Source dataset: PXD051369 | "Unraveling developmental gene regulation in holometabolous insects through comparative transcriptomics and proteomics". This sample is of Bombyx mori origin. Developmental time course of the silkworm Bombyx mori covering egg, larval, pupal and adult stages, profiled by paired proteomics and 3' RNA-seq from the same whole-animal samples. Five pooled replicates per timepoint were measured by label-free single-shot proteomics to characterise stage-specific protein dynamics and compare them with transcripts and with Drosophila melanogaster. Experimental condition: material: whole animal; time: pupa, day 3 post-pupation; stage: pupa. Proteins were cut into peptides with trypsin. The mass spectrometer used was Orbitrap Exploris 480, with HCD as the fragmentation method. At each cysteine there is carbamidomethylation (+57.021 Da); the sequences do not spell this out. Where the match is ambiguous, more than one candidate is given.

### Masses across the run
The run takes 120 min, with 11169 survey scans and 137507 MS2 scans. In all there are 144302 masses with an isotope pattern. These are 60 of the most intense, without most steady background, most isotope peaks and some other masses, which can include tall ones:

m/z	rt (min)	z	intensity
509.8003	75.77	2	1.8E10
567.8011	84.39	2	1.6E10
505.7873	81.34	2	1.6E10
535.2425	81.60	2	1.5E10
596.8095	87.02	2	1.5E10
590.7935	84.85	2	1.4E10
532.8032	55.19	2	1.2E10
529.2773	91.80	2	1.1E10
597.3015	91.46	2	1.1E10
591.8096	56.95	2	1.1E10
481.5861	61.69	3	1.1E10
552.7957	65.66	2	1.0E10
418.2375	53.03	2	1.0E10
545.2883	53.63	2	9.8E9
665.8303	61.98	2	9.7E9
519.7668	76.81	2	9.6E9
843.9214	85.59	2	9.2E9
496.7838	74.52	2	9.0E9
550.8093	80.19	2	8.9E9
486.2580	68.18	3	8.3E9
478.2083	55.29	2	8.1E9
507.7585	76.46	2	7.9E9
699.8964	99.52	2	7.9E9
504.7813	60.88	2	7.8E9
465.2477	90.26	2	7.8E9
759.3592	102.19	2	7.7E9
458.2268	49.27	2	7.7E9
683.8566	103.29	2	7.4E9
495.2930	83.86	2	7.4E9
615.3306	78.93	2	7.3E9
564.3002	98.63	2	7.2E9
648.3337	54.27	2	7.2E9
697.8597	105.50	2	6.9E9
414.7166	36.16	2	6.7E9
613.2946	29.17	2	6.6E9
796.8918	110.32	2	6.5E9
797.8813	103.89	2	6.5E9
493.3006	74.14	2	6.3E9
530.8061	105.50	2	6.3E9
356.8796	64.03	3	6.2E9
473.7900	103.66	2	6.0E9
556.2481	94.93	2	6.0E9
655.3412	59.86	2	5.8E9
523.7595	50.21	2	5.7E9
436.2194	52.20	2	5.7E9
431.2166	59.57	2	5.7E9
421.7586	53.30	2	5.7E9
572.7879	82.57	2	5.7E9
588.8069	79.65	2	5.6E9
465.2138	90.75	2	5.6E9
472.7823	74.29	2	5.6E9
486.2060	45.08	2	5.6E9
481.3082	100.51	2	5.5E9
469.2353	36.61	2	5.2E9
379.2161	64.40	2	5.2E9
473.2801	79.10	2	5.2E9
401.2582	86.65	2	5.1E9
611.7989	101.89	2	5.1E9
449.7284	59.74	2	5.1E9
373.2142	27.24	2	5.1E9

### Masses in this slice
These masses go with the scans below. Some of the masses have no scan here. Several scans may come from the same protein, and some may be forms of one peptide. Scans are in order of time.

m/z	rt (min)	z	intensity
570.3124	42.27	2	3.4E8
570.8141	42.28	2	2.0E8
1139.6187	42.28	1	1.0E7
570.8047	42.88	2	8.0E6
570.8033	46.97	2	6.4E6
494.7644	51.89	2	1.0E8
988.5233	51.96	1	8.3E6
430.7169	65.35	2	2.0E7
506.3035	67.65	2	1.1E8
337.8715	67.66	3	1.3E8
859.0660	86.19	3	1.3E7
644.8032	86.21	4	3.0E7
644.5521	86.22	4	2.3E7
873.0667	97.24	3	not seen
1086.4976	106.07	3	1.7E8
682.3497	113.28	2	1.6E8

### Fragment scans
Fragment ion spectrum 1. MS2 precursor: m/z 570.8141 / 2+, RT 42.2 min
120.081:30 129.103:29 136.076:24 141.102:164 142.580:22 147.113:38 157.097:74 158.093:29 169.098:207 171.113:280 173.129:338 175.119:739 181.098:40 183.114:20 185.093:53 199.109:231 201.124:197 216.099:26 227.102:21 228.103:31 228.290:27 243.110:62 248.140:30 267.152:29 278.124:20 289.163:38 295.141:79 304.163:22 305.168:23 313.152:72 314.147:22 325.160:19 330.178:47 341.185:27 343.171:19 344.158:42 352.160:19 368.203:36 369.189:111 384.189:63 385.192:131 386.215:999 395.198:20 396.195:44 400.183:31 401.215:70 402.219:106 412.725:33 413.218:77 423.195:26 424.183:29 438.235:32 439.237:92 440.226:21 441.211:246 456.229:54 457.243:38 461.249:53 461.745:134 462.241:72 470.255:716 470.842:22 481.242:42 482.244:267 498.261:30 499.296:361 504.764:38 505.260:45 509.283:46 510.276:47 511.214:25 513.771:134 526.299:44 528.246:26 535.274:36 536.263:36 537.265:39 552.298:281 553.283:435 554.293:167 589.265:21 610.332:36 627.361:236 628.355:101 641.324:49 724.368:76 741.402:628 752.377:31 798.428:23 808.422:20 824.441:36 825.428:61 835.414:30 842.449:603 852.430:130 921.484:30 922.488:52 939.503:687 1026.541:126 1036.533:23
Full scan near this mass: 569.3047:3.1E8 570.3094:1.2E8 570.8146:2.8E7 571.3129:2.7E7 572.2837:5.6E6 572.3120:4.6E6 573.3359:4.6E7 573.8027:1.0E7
Match: ISPTNQIPNR as its M+1 isotope
Reliability: 0.99
Peak assignments:
175.119: y1
289.163: y2
386.215: y3
499.296: y4
627.361: y5
741.402: y6
842.449: y7
939.503: y8
470.255: y8^2+
1026.541: y9
513.771: y9^2+
201.124: b2
641.324: b6
158.093: y1-17
368.203: y3-18
369.189: y3-17
610.332: y5-17
724.368: y6-17
824.441: y7-18
825.428: y7-17
412.725: y7-18^2+
413.218: y7-17^2+
921.484: y8-18
461.249: y8-18^2+
461.745: y8-17^2+
504.764: y9-18^2+
505.260: y9-17^2+
183.114: b2-18
173.129: a2
157.097: internal SP-28
171.113: internal PT-28
181.098: internal PT-18
185.093: internal SP
199.109: internal PT
216.099: internal TN
243.110: internal NQ
295.141: internal PTN-18
313.152: internal PTN
344.158: internal TNQ
400.183: internal SPTN
441.211: internal PTNQ
457.243: internal TNQI
554.293: internal PTNQI
922.488: y8-18 13C

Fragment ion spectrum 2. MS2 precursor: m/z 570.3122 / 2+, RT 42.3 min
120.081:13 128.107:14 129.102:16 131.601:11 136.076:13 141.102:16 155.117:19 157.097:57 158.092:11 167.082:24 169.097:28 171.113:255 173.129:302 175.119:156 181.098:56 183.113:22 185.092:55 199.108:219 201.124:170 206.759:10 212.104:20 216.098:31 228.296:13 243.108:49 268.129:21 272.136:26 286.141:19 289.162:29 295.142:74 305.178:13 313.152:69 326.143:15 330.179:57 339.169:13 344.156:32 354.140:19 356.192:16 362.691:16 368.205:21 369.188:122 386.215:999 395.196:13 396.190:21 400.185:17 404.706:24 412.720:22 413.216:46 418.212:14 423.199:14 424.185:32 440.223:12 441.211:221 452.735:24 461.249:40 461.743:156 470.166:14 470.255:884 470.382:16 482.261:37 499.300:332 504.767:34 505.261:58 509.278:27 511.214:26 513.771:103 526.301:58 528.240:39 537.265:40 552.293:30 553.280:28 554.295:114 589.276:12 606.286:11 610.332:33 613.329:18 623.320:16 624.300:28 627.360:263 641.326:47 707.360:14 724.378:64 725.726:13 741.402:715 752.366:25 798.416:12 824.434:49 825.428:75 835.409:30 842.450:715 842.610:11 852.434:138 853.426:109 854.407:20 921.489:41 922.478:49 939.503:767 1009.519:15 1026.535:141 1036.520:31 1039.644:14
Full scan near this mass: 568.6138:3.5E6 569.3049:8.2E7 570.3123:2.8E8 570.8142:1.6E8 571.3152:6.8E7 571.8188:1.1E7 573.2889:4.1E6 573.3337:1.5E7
Match: ISPTNQIPNR
Reliability: 0.99
Peak assignments:
175.119: y1
289.162: y2
386.215: y3
499.300: y4
627.360: y5
741.402: y6
842.450: y7
939.503: y8
470.255: y8^2+
1026.535: y9
513.771: y9^2+
201.124: b2
641.326: b6
158.092: y1-17
272.136: y2-17
368.205: y3-18
369.188: y3-17
610.332: y5-17
724.378: y6-17
362.691: y6-17^2+
824.434: y7-18
825.428: y7-17
412.720: y7-18^2+
413.216: y7-17^2+
921.489: y8-18
922.478: y8-17
461.249: y8-18^2+
461.743: y8-17^2+
504.767: y9-18^2+
505.261: y9-17^2+
183.113: b2-18
623.320: b6-18
624.300: b6-17
173.129: a2
613.329: a6
157.097: internal SP-28
167.082: internal SP-18
171.113: internal PT-28
181.098: internal PT-18
185.092: internal SP
199.108: internal PT
212.104: internal PN
216.098: internal TN
243.108: internal NQ
268.129: internal SPT-18
286.141: internal SPT
295.142: internal PTN-18
313.152: internal PTN
344.156: internal TNQ
356.192: internal NQI
400.185: internal SPTN
441.211: internal PTNQ
554.295: internal PTNQI

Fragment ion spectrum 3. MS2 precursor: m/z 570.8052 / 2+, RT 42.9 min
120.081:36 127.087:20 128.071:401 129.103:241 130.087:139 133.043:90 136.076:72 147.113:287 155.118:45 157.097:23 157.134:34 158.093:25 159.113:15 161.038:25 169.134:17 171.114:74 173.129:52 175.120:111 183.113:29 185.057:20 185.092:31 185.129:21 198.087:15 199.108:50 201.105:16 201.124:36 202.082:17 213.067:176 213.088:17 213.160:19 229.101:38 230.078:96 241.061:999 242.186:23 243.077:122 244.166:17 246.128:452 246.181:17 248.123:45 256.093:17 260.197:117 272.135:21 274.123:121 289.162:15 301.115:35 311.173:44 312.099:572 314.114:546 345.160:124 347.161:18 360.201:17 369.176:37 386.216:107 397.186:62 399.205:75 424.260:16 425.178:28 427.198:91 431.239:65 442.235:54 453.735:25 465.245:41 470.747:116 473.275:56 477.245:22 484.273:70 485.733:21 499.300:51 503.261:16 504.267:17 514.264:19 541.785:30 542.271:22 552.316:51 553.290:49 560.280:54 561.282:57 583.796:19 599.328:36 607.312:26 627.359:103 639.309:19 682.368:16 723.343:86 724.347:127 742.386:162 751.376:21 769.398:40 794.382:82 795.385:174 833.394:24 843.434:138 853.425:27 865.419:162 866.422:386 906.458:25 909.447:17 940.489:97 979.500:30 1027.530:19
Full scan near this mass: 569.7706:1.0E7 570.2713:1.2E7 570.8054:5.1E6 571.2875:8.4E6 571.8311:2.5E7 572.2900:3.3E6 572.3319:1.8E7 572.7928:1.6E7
Relative to scan 2, this peptide measures about 0.99 Da heavier. The peaks in common include scan 2's b2, y1, y2, y3, y4 and y5. Shifted by that mass, divided by the ion's charge: that scan's y6 to 742.386, y7 to 843.434, y8 to 940.489, y8^2+ to 470.747, y9^2+ to 514.264.
Match: ISPTN(+0.98)QIPNR
Reliability: 0.90
Peak assignments:
175.120: y1
289.162: y2
386.216: y3
499.300: y4
627.359: y5
742.386: y6
843.434: y7
940.489: y8
470.747: y8^2+
514.264: y9^2+
201.124: b2
158.093: y1-17
272.135: y2-17
183.113: b2-18
173.129: a2

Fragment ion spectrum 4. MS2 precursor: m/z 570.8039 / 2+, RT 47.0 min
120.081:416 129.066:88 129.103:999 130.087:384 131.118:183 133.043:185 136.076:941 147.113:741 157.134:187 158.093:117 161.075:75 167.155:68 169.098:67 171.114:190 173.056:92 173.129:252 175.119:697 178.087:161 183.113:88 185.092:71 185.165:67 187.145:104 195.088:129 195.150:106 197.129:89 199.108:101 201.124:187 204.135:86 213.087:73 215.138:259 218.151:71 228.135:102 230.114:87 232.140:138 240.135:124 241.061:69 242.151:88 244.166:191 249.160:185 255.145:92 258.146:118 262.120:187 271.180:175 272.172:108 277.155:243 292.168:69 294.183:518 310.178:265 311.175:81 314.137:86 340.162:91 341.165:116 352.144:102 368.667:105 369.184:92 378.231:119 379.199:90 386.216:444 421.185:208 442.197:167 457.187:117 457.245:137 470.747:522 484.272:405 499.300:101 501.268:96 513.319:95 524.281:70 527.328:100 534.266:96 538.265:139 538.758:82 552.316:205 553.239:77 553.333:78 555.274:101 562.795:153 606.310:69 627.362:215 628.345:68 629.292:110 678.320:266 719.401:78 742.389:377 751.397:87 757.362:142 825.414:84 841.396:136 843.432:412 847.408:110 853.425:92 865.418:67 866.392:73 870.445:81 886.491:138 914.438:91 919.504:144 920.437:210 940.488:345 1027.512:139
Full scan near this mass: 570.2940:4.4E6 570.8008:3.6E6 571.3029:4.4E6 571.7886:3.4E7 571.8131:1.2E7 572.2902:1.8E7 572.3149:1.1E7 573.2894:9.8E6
Same precursor as scan 3, but 4 min later. The peaks in common include that scan's y1, y3, y4, y5, y6, y7, y8 and y8^2+.
Match: ISPTN(+0.98)QIPNR
Reliability: 0.95
Peak assignments:
175.119: y1
386.216: y3
499.300: y4
627.362: y5
742.389: y6
843.432: y7
940.488: y8
470.747: y8^2+
1027.512: y9
201.124: b2
158.093: y1-17
183.113: b2-18
173.129: a2
314.137: internal PTN(+0.98)
442.197: internal PTN(+0.98)Q

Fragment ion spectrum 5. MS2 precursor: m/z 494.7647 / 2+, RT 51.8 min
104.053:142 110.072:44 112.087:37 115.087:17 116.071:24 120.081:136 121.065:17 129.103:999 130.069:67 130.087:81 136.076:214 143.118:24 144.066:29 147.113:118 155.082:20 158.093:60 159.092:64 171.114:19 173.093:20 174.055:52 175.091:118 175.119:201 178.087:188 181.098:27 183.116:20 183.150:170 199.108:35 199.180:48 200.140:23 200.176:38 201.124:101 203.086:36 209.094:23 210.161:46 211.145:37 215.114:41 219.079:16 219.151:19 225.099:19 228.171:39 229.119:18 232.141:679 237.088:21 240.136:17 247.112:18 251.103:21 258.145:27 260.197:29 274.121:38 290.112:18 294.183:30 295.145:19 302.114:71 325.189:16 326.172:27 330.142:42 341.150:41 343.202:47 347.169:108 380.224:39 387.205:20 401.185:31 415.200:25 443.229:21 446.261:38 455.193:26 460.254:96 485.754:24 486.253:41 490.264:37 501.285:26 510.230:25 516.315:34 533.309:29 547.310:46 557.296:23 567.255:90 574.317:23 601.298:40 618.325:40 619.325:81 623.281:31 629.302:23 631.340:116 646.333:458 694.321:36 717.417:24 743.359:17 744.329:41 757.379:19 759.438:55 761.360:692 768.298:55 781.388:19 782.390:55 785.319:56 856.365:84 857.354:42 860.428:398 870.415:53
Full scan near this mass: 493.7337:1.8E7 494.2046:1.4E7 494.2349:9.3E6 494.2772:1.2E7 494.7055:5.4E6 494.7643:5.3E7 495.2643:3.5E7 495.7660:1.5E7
Match: KVDWLDGR
Reliability: 0.99
Peak assignments:
175.119: y1
232.141: y2
347.169: y3
460.254: y4
646.333: y5
761.360: y6
860.428: y7
228.171: b2
343.202: b3
158.093: y1-17
215.114: y2-17
330.142: y3-17
443.229: y4-17
629.302: y5-17
744.329: y6-17
210.161: b2-18
211.145: b2-17
325.189: b3-18
326.172: b3-17
200.176: a2
486.253: prec-17^2+
201.124: internal LD-28
229.119: internal LD
274.121: internal DW-28
302.114: internal DW
401.185: internal VDW
415.200: internal DWL
112.087: R-17 immonium
159.092: W immonium

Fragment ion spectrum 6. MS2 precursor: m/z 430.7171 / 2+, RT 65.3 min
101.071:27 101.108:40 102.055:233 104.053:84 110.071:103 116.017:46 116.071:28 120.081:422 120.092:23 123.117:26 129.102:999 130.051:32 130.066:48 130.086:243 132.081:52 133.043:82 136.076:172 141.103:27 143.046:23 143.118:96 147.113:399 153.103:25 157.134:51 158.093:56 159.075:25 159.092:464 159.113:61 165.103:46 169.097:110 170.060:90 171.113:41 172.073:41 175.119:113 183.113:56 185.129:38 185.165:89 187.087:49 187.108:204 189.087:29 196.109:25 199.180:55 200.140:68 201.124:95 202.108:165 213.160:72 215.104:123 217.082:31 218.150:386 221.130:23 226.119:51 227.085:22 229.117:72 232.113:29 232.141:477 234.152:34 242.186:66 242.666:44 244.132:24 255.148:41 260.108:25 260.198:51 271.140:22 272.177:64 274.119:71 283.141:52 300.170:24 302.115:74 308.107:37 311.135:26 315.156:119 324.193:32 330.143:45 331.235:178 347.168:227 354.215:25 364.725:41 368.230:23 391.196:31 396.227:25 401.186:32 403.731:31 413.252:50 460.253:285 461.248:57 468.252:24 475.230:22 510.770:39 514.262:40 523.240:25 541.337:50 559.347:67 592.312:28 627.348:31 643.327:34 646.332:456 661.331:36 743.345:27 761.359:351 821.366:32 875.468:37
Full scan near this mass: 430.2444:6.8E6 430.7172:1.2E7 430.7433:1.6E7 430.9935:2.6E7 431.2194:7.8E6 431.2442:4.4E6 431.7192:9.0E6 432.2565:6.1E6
Compared with scan 5, this peptide measures about 128.10 Da lighter. Recurring here: scan 5's y1, y2, y3, y4, y5 and y6. Moved by the same mass: scan 5's b3 to 215.104 (b2 here).
Match: VDWLDGR
Reliability: 0.99
Peak assignments:
175.119: y1
232.141: y2
347.168: y3
460.253: y4
646.332: y5
761.359: y6
215.104: b2
401.186: b3
514.262: b4
158.093: y1-17
330.143: y3-17
315.156: y5-17^2+
743.345: y6-18
187.108: a2
159.092: W immonium
Probably mixed in: IKGNVDKFCVEVLAK [z=4] - y1 147.113, y2 218.150, b2 242.186, y3 331.235, b4 413.252, y5 559.347, b6 627.348

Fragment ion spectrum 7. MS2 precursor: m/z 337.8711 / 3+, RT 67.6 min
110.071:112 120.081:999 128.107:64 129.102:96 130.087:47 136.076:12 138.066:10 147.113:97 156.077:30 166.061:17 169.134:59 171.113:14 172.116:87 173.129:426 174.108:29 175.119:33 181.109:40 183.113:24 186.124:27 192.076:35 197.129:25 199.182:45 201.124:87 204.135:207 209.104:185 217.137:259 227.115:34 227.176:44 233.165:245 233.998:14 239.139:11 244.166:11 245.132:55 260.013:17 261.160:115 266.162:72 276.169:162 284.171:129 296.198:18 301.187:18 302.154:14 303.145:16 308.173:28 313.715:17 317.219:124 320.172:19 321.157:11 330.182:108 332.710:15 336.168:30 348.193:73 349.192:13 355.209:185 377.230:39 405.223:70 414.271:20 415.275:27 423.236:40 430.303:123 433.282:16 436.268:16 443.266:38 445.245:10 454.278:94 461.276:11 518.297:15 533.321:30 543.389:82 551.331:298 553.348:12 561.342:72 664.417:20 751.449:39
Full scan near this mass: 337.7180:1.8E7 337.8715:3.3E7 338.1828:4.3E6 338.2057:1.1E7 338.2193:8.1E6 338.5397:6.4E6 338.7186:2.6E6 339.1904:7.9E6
Match: FLSLPVAHK
Reliability: 0.99
Peak assignments:
147.113: y1
284.171: y2
355.209: y3
454.278: y4
551.331: y5
276.169: y5^2+
664.417: y6
332.710: y6^2+
751.449: y7
261.160: b2
348.193: b3
461.276: b4
129.102: y1-18
130.087: y1-17
266.162: y2-18
436.268: y4-18
330.182: b3-18
443.266: b4-18
233.165: a2
433.282: a4
169.134: internal PV-28
171.113: internal VA
173.129: internal LS-28
181.109: internal AH-28
183.113: internal LS-18
197.129: internal PV
201.124: internal LS
209.104: internal AH
308.173: internal VAH
405.223: internal PVAH
110.071: H immonium
120.081: F immonium

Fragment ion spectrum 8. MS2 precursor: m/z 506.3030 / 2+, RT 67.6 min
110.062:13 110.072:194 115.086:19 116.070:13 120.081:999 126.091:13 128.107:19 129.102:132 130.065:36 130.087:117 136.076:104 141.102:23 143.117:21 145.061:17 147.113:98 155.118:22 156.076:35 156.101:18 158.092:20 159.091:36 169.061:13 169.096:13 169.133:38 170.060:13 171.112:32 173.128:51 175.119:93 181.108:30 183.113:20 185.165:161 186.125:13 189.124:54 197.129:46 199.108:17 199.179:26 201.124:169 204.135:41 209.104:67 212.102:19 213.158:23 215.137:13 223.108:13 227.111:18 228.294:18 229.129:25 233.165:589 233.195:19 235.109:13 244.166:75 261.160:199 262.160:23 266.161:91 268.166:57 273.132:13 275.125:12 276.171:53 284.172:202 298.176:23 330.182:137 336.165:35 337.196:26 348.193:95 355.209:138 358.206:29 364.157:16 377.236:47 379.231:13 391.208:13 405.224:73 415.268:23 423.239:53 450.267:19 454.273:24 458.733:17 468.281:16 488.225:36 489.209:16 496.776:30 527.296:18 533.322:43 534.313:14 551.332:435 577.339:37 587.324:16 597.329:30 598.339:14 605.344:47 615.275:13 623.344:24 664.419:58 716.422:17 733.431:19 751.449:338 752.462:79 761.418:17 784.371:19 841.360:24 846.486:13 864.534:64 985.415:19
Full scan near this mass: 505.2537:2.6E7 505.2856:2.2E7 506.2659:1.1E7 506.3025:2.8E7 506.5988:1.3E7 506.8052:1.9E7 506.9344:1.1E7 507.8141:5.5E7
Same neutral mass as scan 7, in a different charge state and at about the same time. The peaks in common include scan 7's y1, y2, y3, y4, y5, y5^2+, y6 and y7.
Match: FLSLPVAHK
Reliability: 0.99
Peak assignments:
147.113: y1
284.172: y2
355.209: y3
454.273: y4
551.332: y5
276.171: y5^2+
664.419: y6
751.449: y7
864.534: y8
261.160: b2
348.193: b3
129.102: y1-18
130.087: y1-17
266.161: y2-18
337.196: y3-18
733.431: y7-18
330.182: b3-18
233.165: a2
143.117: internal VA-28
169.133: internal PV-28
171.112: internal VA
173.128: internal LS-28
181.108: internal AH-28
183.113: internal LS-18
197.129: internal PV
201.124: internal LS
209.104: internal AH
268.166: internal PVA
298.176: internal SLP
405.224: internal PVAH
110.072: H immonium
120.081: F immonium

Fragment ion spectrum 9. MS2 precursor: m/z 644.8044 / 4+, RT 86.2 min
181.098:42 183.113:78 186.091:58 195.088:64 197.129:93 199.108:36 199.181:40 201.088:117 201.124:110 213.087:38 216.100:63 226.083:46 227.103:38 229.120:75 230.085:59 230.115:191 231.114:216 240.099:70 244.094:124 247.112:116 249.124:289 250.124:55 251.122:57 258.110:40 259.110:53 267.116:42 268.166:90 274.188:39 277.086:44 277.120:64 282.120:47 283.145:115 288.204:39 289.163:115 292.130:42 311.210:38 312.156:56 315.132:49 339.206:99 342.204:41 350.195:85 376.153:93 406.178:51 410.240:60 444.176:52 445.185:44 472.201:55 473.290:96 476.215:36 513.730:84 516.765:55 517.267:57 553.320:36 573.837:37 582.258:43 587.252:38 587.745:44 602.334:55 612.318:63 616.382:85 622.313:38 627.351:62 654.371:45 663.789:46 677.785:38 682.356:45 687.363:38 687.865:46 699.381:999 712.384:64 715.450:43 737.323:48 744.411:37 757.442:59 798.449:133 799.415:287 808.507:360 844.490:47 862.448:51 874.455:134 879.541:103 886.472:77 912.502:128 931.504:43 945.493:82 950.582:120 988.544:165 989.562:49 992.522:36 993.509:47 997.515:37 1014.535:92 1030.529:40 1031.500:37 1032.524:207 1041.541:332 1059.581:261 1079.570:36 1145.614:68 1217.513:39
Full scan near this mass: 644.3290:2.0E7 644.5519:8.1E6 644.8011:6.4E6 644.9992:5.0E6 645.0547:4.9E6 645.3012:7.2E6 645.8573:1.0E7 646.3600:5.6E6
Match: EFFYQGHNYFYSGHVPELANR as its M+1 isotope
Reliability: 0.90
Peak assignments:
289.163: y2
473.290: y4
602.334: y5
699.381: y6
350.195: y6^2+
798.449: y7
992.522: y9
1079.570: y10
277.120: b2
587.252: b4
682.356: y6-17
259.110: b2-18
406.178: b3-18
249.124: a2
282.120: internal SGH
445.185: internal YSGH

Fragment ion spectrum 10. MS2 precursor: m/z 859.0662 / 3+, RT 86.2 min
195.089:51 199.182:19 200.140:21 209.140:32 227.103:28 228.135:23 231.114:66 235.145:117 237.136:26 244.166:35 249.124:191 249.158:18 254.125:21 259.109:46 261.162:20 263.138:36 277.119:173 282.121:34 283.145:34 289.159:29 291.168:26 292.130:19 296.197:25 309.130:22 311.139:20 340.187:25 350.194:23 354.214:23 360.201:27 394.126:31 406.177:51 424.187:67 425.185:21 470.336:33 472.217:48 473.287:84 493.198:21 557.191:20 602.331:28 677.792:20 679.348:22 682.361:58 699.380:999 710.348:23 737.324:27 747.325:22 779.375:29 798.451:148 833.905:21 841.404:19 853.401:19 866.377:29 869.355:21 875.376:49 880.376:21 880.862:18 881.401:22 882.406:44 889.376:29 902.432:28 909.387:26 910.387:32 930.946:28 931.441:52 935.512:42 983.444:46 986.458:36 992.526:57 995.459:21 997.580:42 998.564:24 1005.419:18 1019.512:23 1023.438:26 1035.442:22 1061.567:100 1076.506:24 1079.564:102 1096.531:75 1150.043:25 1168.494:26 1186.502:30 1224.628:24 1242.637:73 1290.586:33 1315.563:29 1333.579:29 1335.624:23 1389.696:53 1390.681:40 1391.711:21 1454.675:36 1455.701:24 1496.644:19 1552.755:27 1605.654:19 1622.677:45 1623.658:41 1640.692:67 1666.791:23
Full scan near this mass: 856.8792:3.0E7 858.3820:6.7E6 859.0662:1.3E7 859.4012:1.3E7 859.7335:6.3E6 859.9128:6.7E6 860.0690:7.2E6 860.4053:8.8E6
Match: EFFYQGHNYFYSGHVPELANR
Reliability: 0.99
Peak assignments:
289.159: y2
360.201: y3
473.287: y4
602.331: y5
699.380: y6
350.194: y6^2+
798.451: y7
935.512: y8
992.526: y9
1079.564: y10
1242.637: y11
1389.696: y12
1552.755: y13
1666.791: y14
833.905: y14^2+
902.432: y15^2+
930.946: y16^2+
1076.506: y18^2+
1150.043: y19^2+
277.119: b2
424.187: b3
909.387: b7
1023.438: b8
1186.502: b9
1333.579: b10
1496.644: b11
1640.692: b13
889.376: b14^2+
682.361: y6-17
1224.628: y11-18
986.458: y17-17^2+
259.109: b2-18
406.177: b3-18
1005.419: b8-18
1168.494: b9-18
1315.563: b10-18
1622.677: b13-18
1623.658: b13-17
880.376: b14-18^2+
880.862: b14-17^2+
249.124: a2
881.401: a7
853.401: prec-17^3+
195.089: internal GH
209.140: internal HV-28
227.103: internal PE
237.136: internal HV
282.121: internal SGH
283.145: internal FY-28
292.130: internal YQ
309.130: internal GHN
311.139: internal FY
340.187: internal PEL
425.185: internal NYF
931.441: y16^2+ 13C

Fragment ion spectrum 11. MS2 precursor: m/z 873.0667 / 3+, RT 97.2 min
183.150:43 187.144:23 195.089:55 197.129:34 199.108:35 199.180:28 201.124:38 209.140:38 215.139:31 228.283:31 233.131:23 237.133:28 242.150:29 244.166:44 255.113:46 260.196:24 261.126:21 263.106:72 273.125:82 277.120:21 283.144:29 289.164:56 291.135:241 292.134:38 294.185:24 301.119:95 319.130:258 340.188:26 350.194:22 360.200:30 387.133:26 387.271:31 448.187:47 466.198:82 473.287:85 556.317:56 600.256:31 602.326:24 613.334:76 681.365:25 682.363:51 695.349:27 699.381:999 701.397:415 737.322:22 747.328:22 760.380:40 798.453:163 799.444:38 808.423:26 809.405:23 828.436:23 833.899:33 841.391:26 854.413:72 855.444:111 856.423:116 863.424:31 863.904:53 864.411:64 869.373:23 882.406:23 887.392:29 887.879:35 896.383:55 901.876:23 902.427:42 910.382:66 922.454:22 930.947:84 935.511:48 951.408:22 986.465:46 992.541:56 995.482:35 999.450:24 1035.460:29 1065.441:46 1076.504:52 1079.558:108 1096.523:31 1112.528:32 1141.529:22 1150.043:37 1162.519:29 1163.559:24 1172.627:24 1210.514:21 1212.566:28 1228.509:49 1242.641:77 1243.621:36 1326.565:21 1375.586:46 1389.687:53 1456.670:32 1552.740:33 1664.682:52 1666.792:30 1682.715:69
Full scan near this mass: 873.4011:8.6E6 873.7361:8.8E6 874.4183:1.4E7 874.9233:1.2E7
Against scan 10, this peptide measures about 42.00 Da heavier. Recurring here: that scan's y12, y13, y14, y14^2+, y15^2+, y16^2+, y18^2+ and y19^2+. Moved by the same mass: that scan's b2 to 319.130, b3 to 466.198, b7 to 951.408, b8 to 1065.441, b9 to 1228.509.
Match: (+42.01)-EFFYQGHNYFYSGHVPELANR
Reliability: 0.80
Peak assignments:
289.164: y2
360.200: y3
473.287: y4
602.326: y5
699.381: y6
350.194: y6^2+
798.453: y7
935.511: y8
992.541: y9
1079.558: y10
1242.641: y11
1389.687: y12
695.349: y12^2+
1552.740: y13
1666.792: y14
833.899: y14^2+
902.427: y15^2+
930.947: y16^2+
1076.504: y18^2+
1150.043: y19^2+
319.130: b2
466.198: b3
951.408: b7
1065.441: b8
1228.509: b9
1375.586: b10
1682.715: b13
910.382: b14^2+
681.365: y6-18
682.363: y6-17
986.465: y17-17^2+
1141.529: y19-17^2+
301.119: b2-18
448.187: b3-18
1210.514: b9-18
1664.682: b13-18
901.876: b14-17^2+
999.450: b16-18^2+
291.135: a2
195.089: internal GH
197.129: internal VP
340.188: internal PEL

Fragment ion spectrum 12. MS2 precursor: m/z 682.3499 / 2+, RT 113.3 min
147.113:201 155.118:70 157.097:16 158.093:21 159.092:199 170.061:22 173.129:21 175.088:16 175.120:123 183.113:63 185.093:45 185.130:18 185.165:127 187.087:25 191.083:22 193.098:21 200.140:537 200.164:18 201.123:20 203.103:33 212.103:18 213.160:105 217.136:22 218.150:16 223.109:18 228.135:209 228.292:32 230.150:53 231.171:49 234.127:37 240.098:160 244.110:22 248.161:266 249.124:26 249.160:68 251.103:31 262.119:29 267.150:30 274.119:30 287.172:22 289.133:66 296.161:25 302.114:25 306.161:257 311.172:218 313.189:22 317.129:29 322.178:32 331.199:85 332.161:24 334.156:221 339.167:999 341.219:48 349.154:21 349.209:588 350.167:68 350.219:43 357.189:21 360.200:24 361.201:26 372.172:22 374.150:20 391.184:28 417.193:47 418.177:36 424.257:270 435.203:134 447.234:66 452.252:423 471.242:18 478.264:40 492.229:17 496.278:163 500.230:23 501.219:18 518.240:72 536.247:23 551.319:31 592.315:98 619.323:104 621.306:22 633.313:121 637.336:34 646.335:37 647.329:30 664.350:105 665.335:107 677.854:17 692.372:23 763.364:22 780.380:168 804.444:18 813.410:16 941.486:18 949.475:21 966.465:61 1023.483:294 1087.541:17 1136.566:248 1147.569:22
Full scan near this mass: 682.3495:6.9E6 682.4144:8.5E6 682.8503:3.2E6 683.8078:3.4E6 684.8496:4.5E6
Match: NILGWFWSANR
Reliability: 0.99
Peak assignments:
175.120: y1
360.200: y3
447.234: y4
633.313: y5
780.380: y6
966.465: y7
1023.483: y8
1136.566: y9
228.135: b2
341.219: b3
158.093: y1-17
200.140: a2
492.229: internal FWSA
159.092: W immonium

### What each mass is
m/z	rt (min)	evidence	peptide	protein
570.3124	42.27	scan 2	ISPTNQIPNR	Lectin 4 C-type lectin (Q2F5Q5)
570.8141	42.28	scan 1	ISPTNQIPNR as its M+1 isotope	Lectin 4 C-type lectin (Q2F5Q5)
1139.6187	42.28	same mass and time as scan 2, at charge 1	ISPTNQIPNR	Lectin 4 C-type lectin (Q2F5Q5)
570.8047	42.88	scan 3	ISPTN(+0.98)QIPNR	Lectin 4 C-type lectin (Q2F5Q5)
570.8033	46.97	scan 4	ISPTN(+0.98)QIPNR	Lectin 4 C-type lectin (Q2F5Q5)
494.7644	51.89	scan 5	KVDWLDGR	Lectin 4 C-type lectin (Q2F5Q5)
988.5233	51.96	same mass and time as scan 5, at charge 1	KVDWLDGR	Lectin 4 C-type lectin (Q2F5Q5)
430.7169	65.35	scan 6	VDWLDGR	Lectin 4 C-type lectin (Q2F5Q5)
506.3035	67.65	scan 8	FLSLPVAHK	Lectin 4 C-type lectin (Q2F5Q5)
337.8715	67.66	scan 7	FLSLPVAHK	Lectin 4 C-type lectin (Q2F5Q5)
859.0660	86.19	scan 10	EFFYQGHNYFYSGHVPELANR	Lectin 4 C-type lectin (Q2F5Q5)
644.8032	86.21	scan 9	EFFYQGHNYFYSGHVPELANR as its M+1 isotope	Lectin 4 C-type lectin (Q2F5Q5)
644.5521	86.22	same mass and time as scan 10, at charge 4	EFFYQGHNYFYSGHVPELANR	Lectin 4 C-type lectin (Q2F5Q5)
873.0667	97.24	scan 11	(+42.01)-EFFYQGHNYFYSGHVPELANR (uncertain)	Lectin 4 C-type lectin (Q2F5Q5), if the peptide is right
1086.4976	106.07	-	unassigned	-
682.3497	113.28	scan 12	NILGWFWSANR	Lectin 4 C-type lectin (Q2F5Q5)

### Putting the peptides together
- Scans 1, 2, 3, 4, 5, 6, 7, 8, 9, 10 and 12: 6 peptides of Lectin 4 C-type lectin (692946, Q2F5Q5). These scans cover residues 25-33, 40-68, 124-134 and 137-146 of its 223 residues. Scan 11 may belong here too.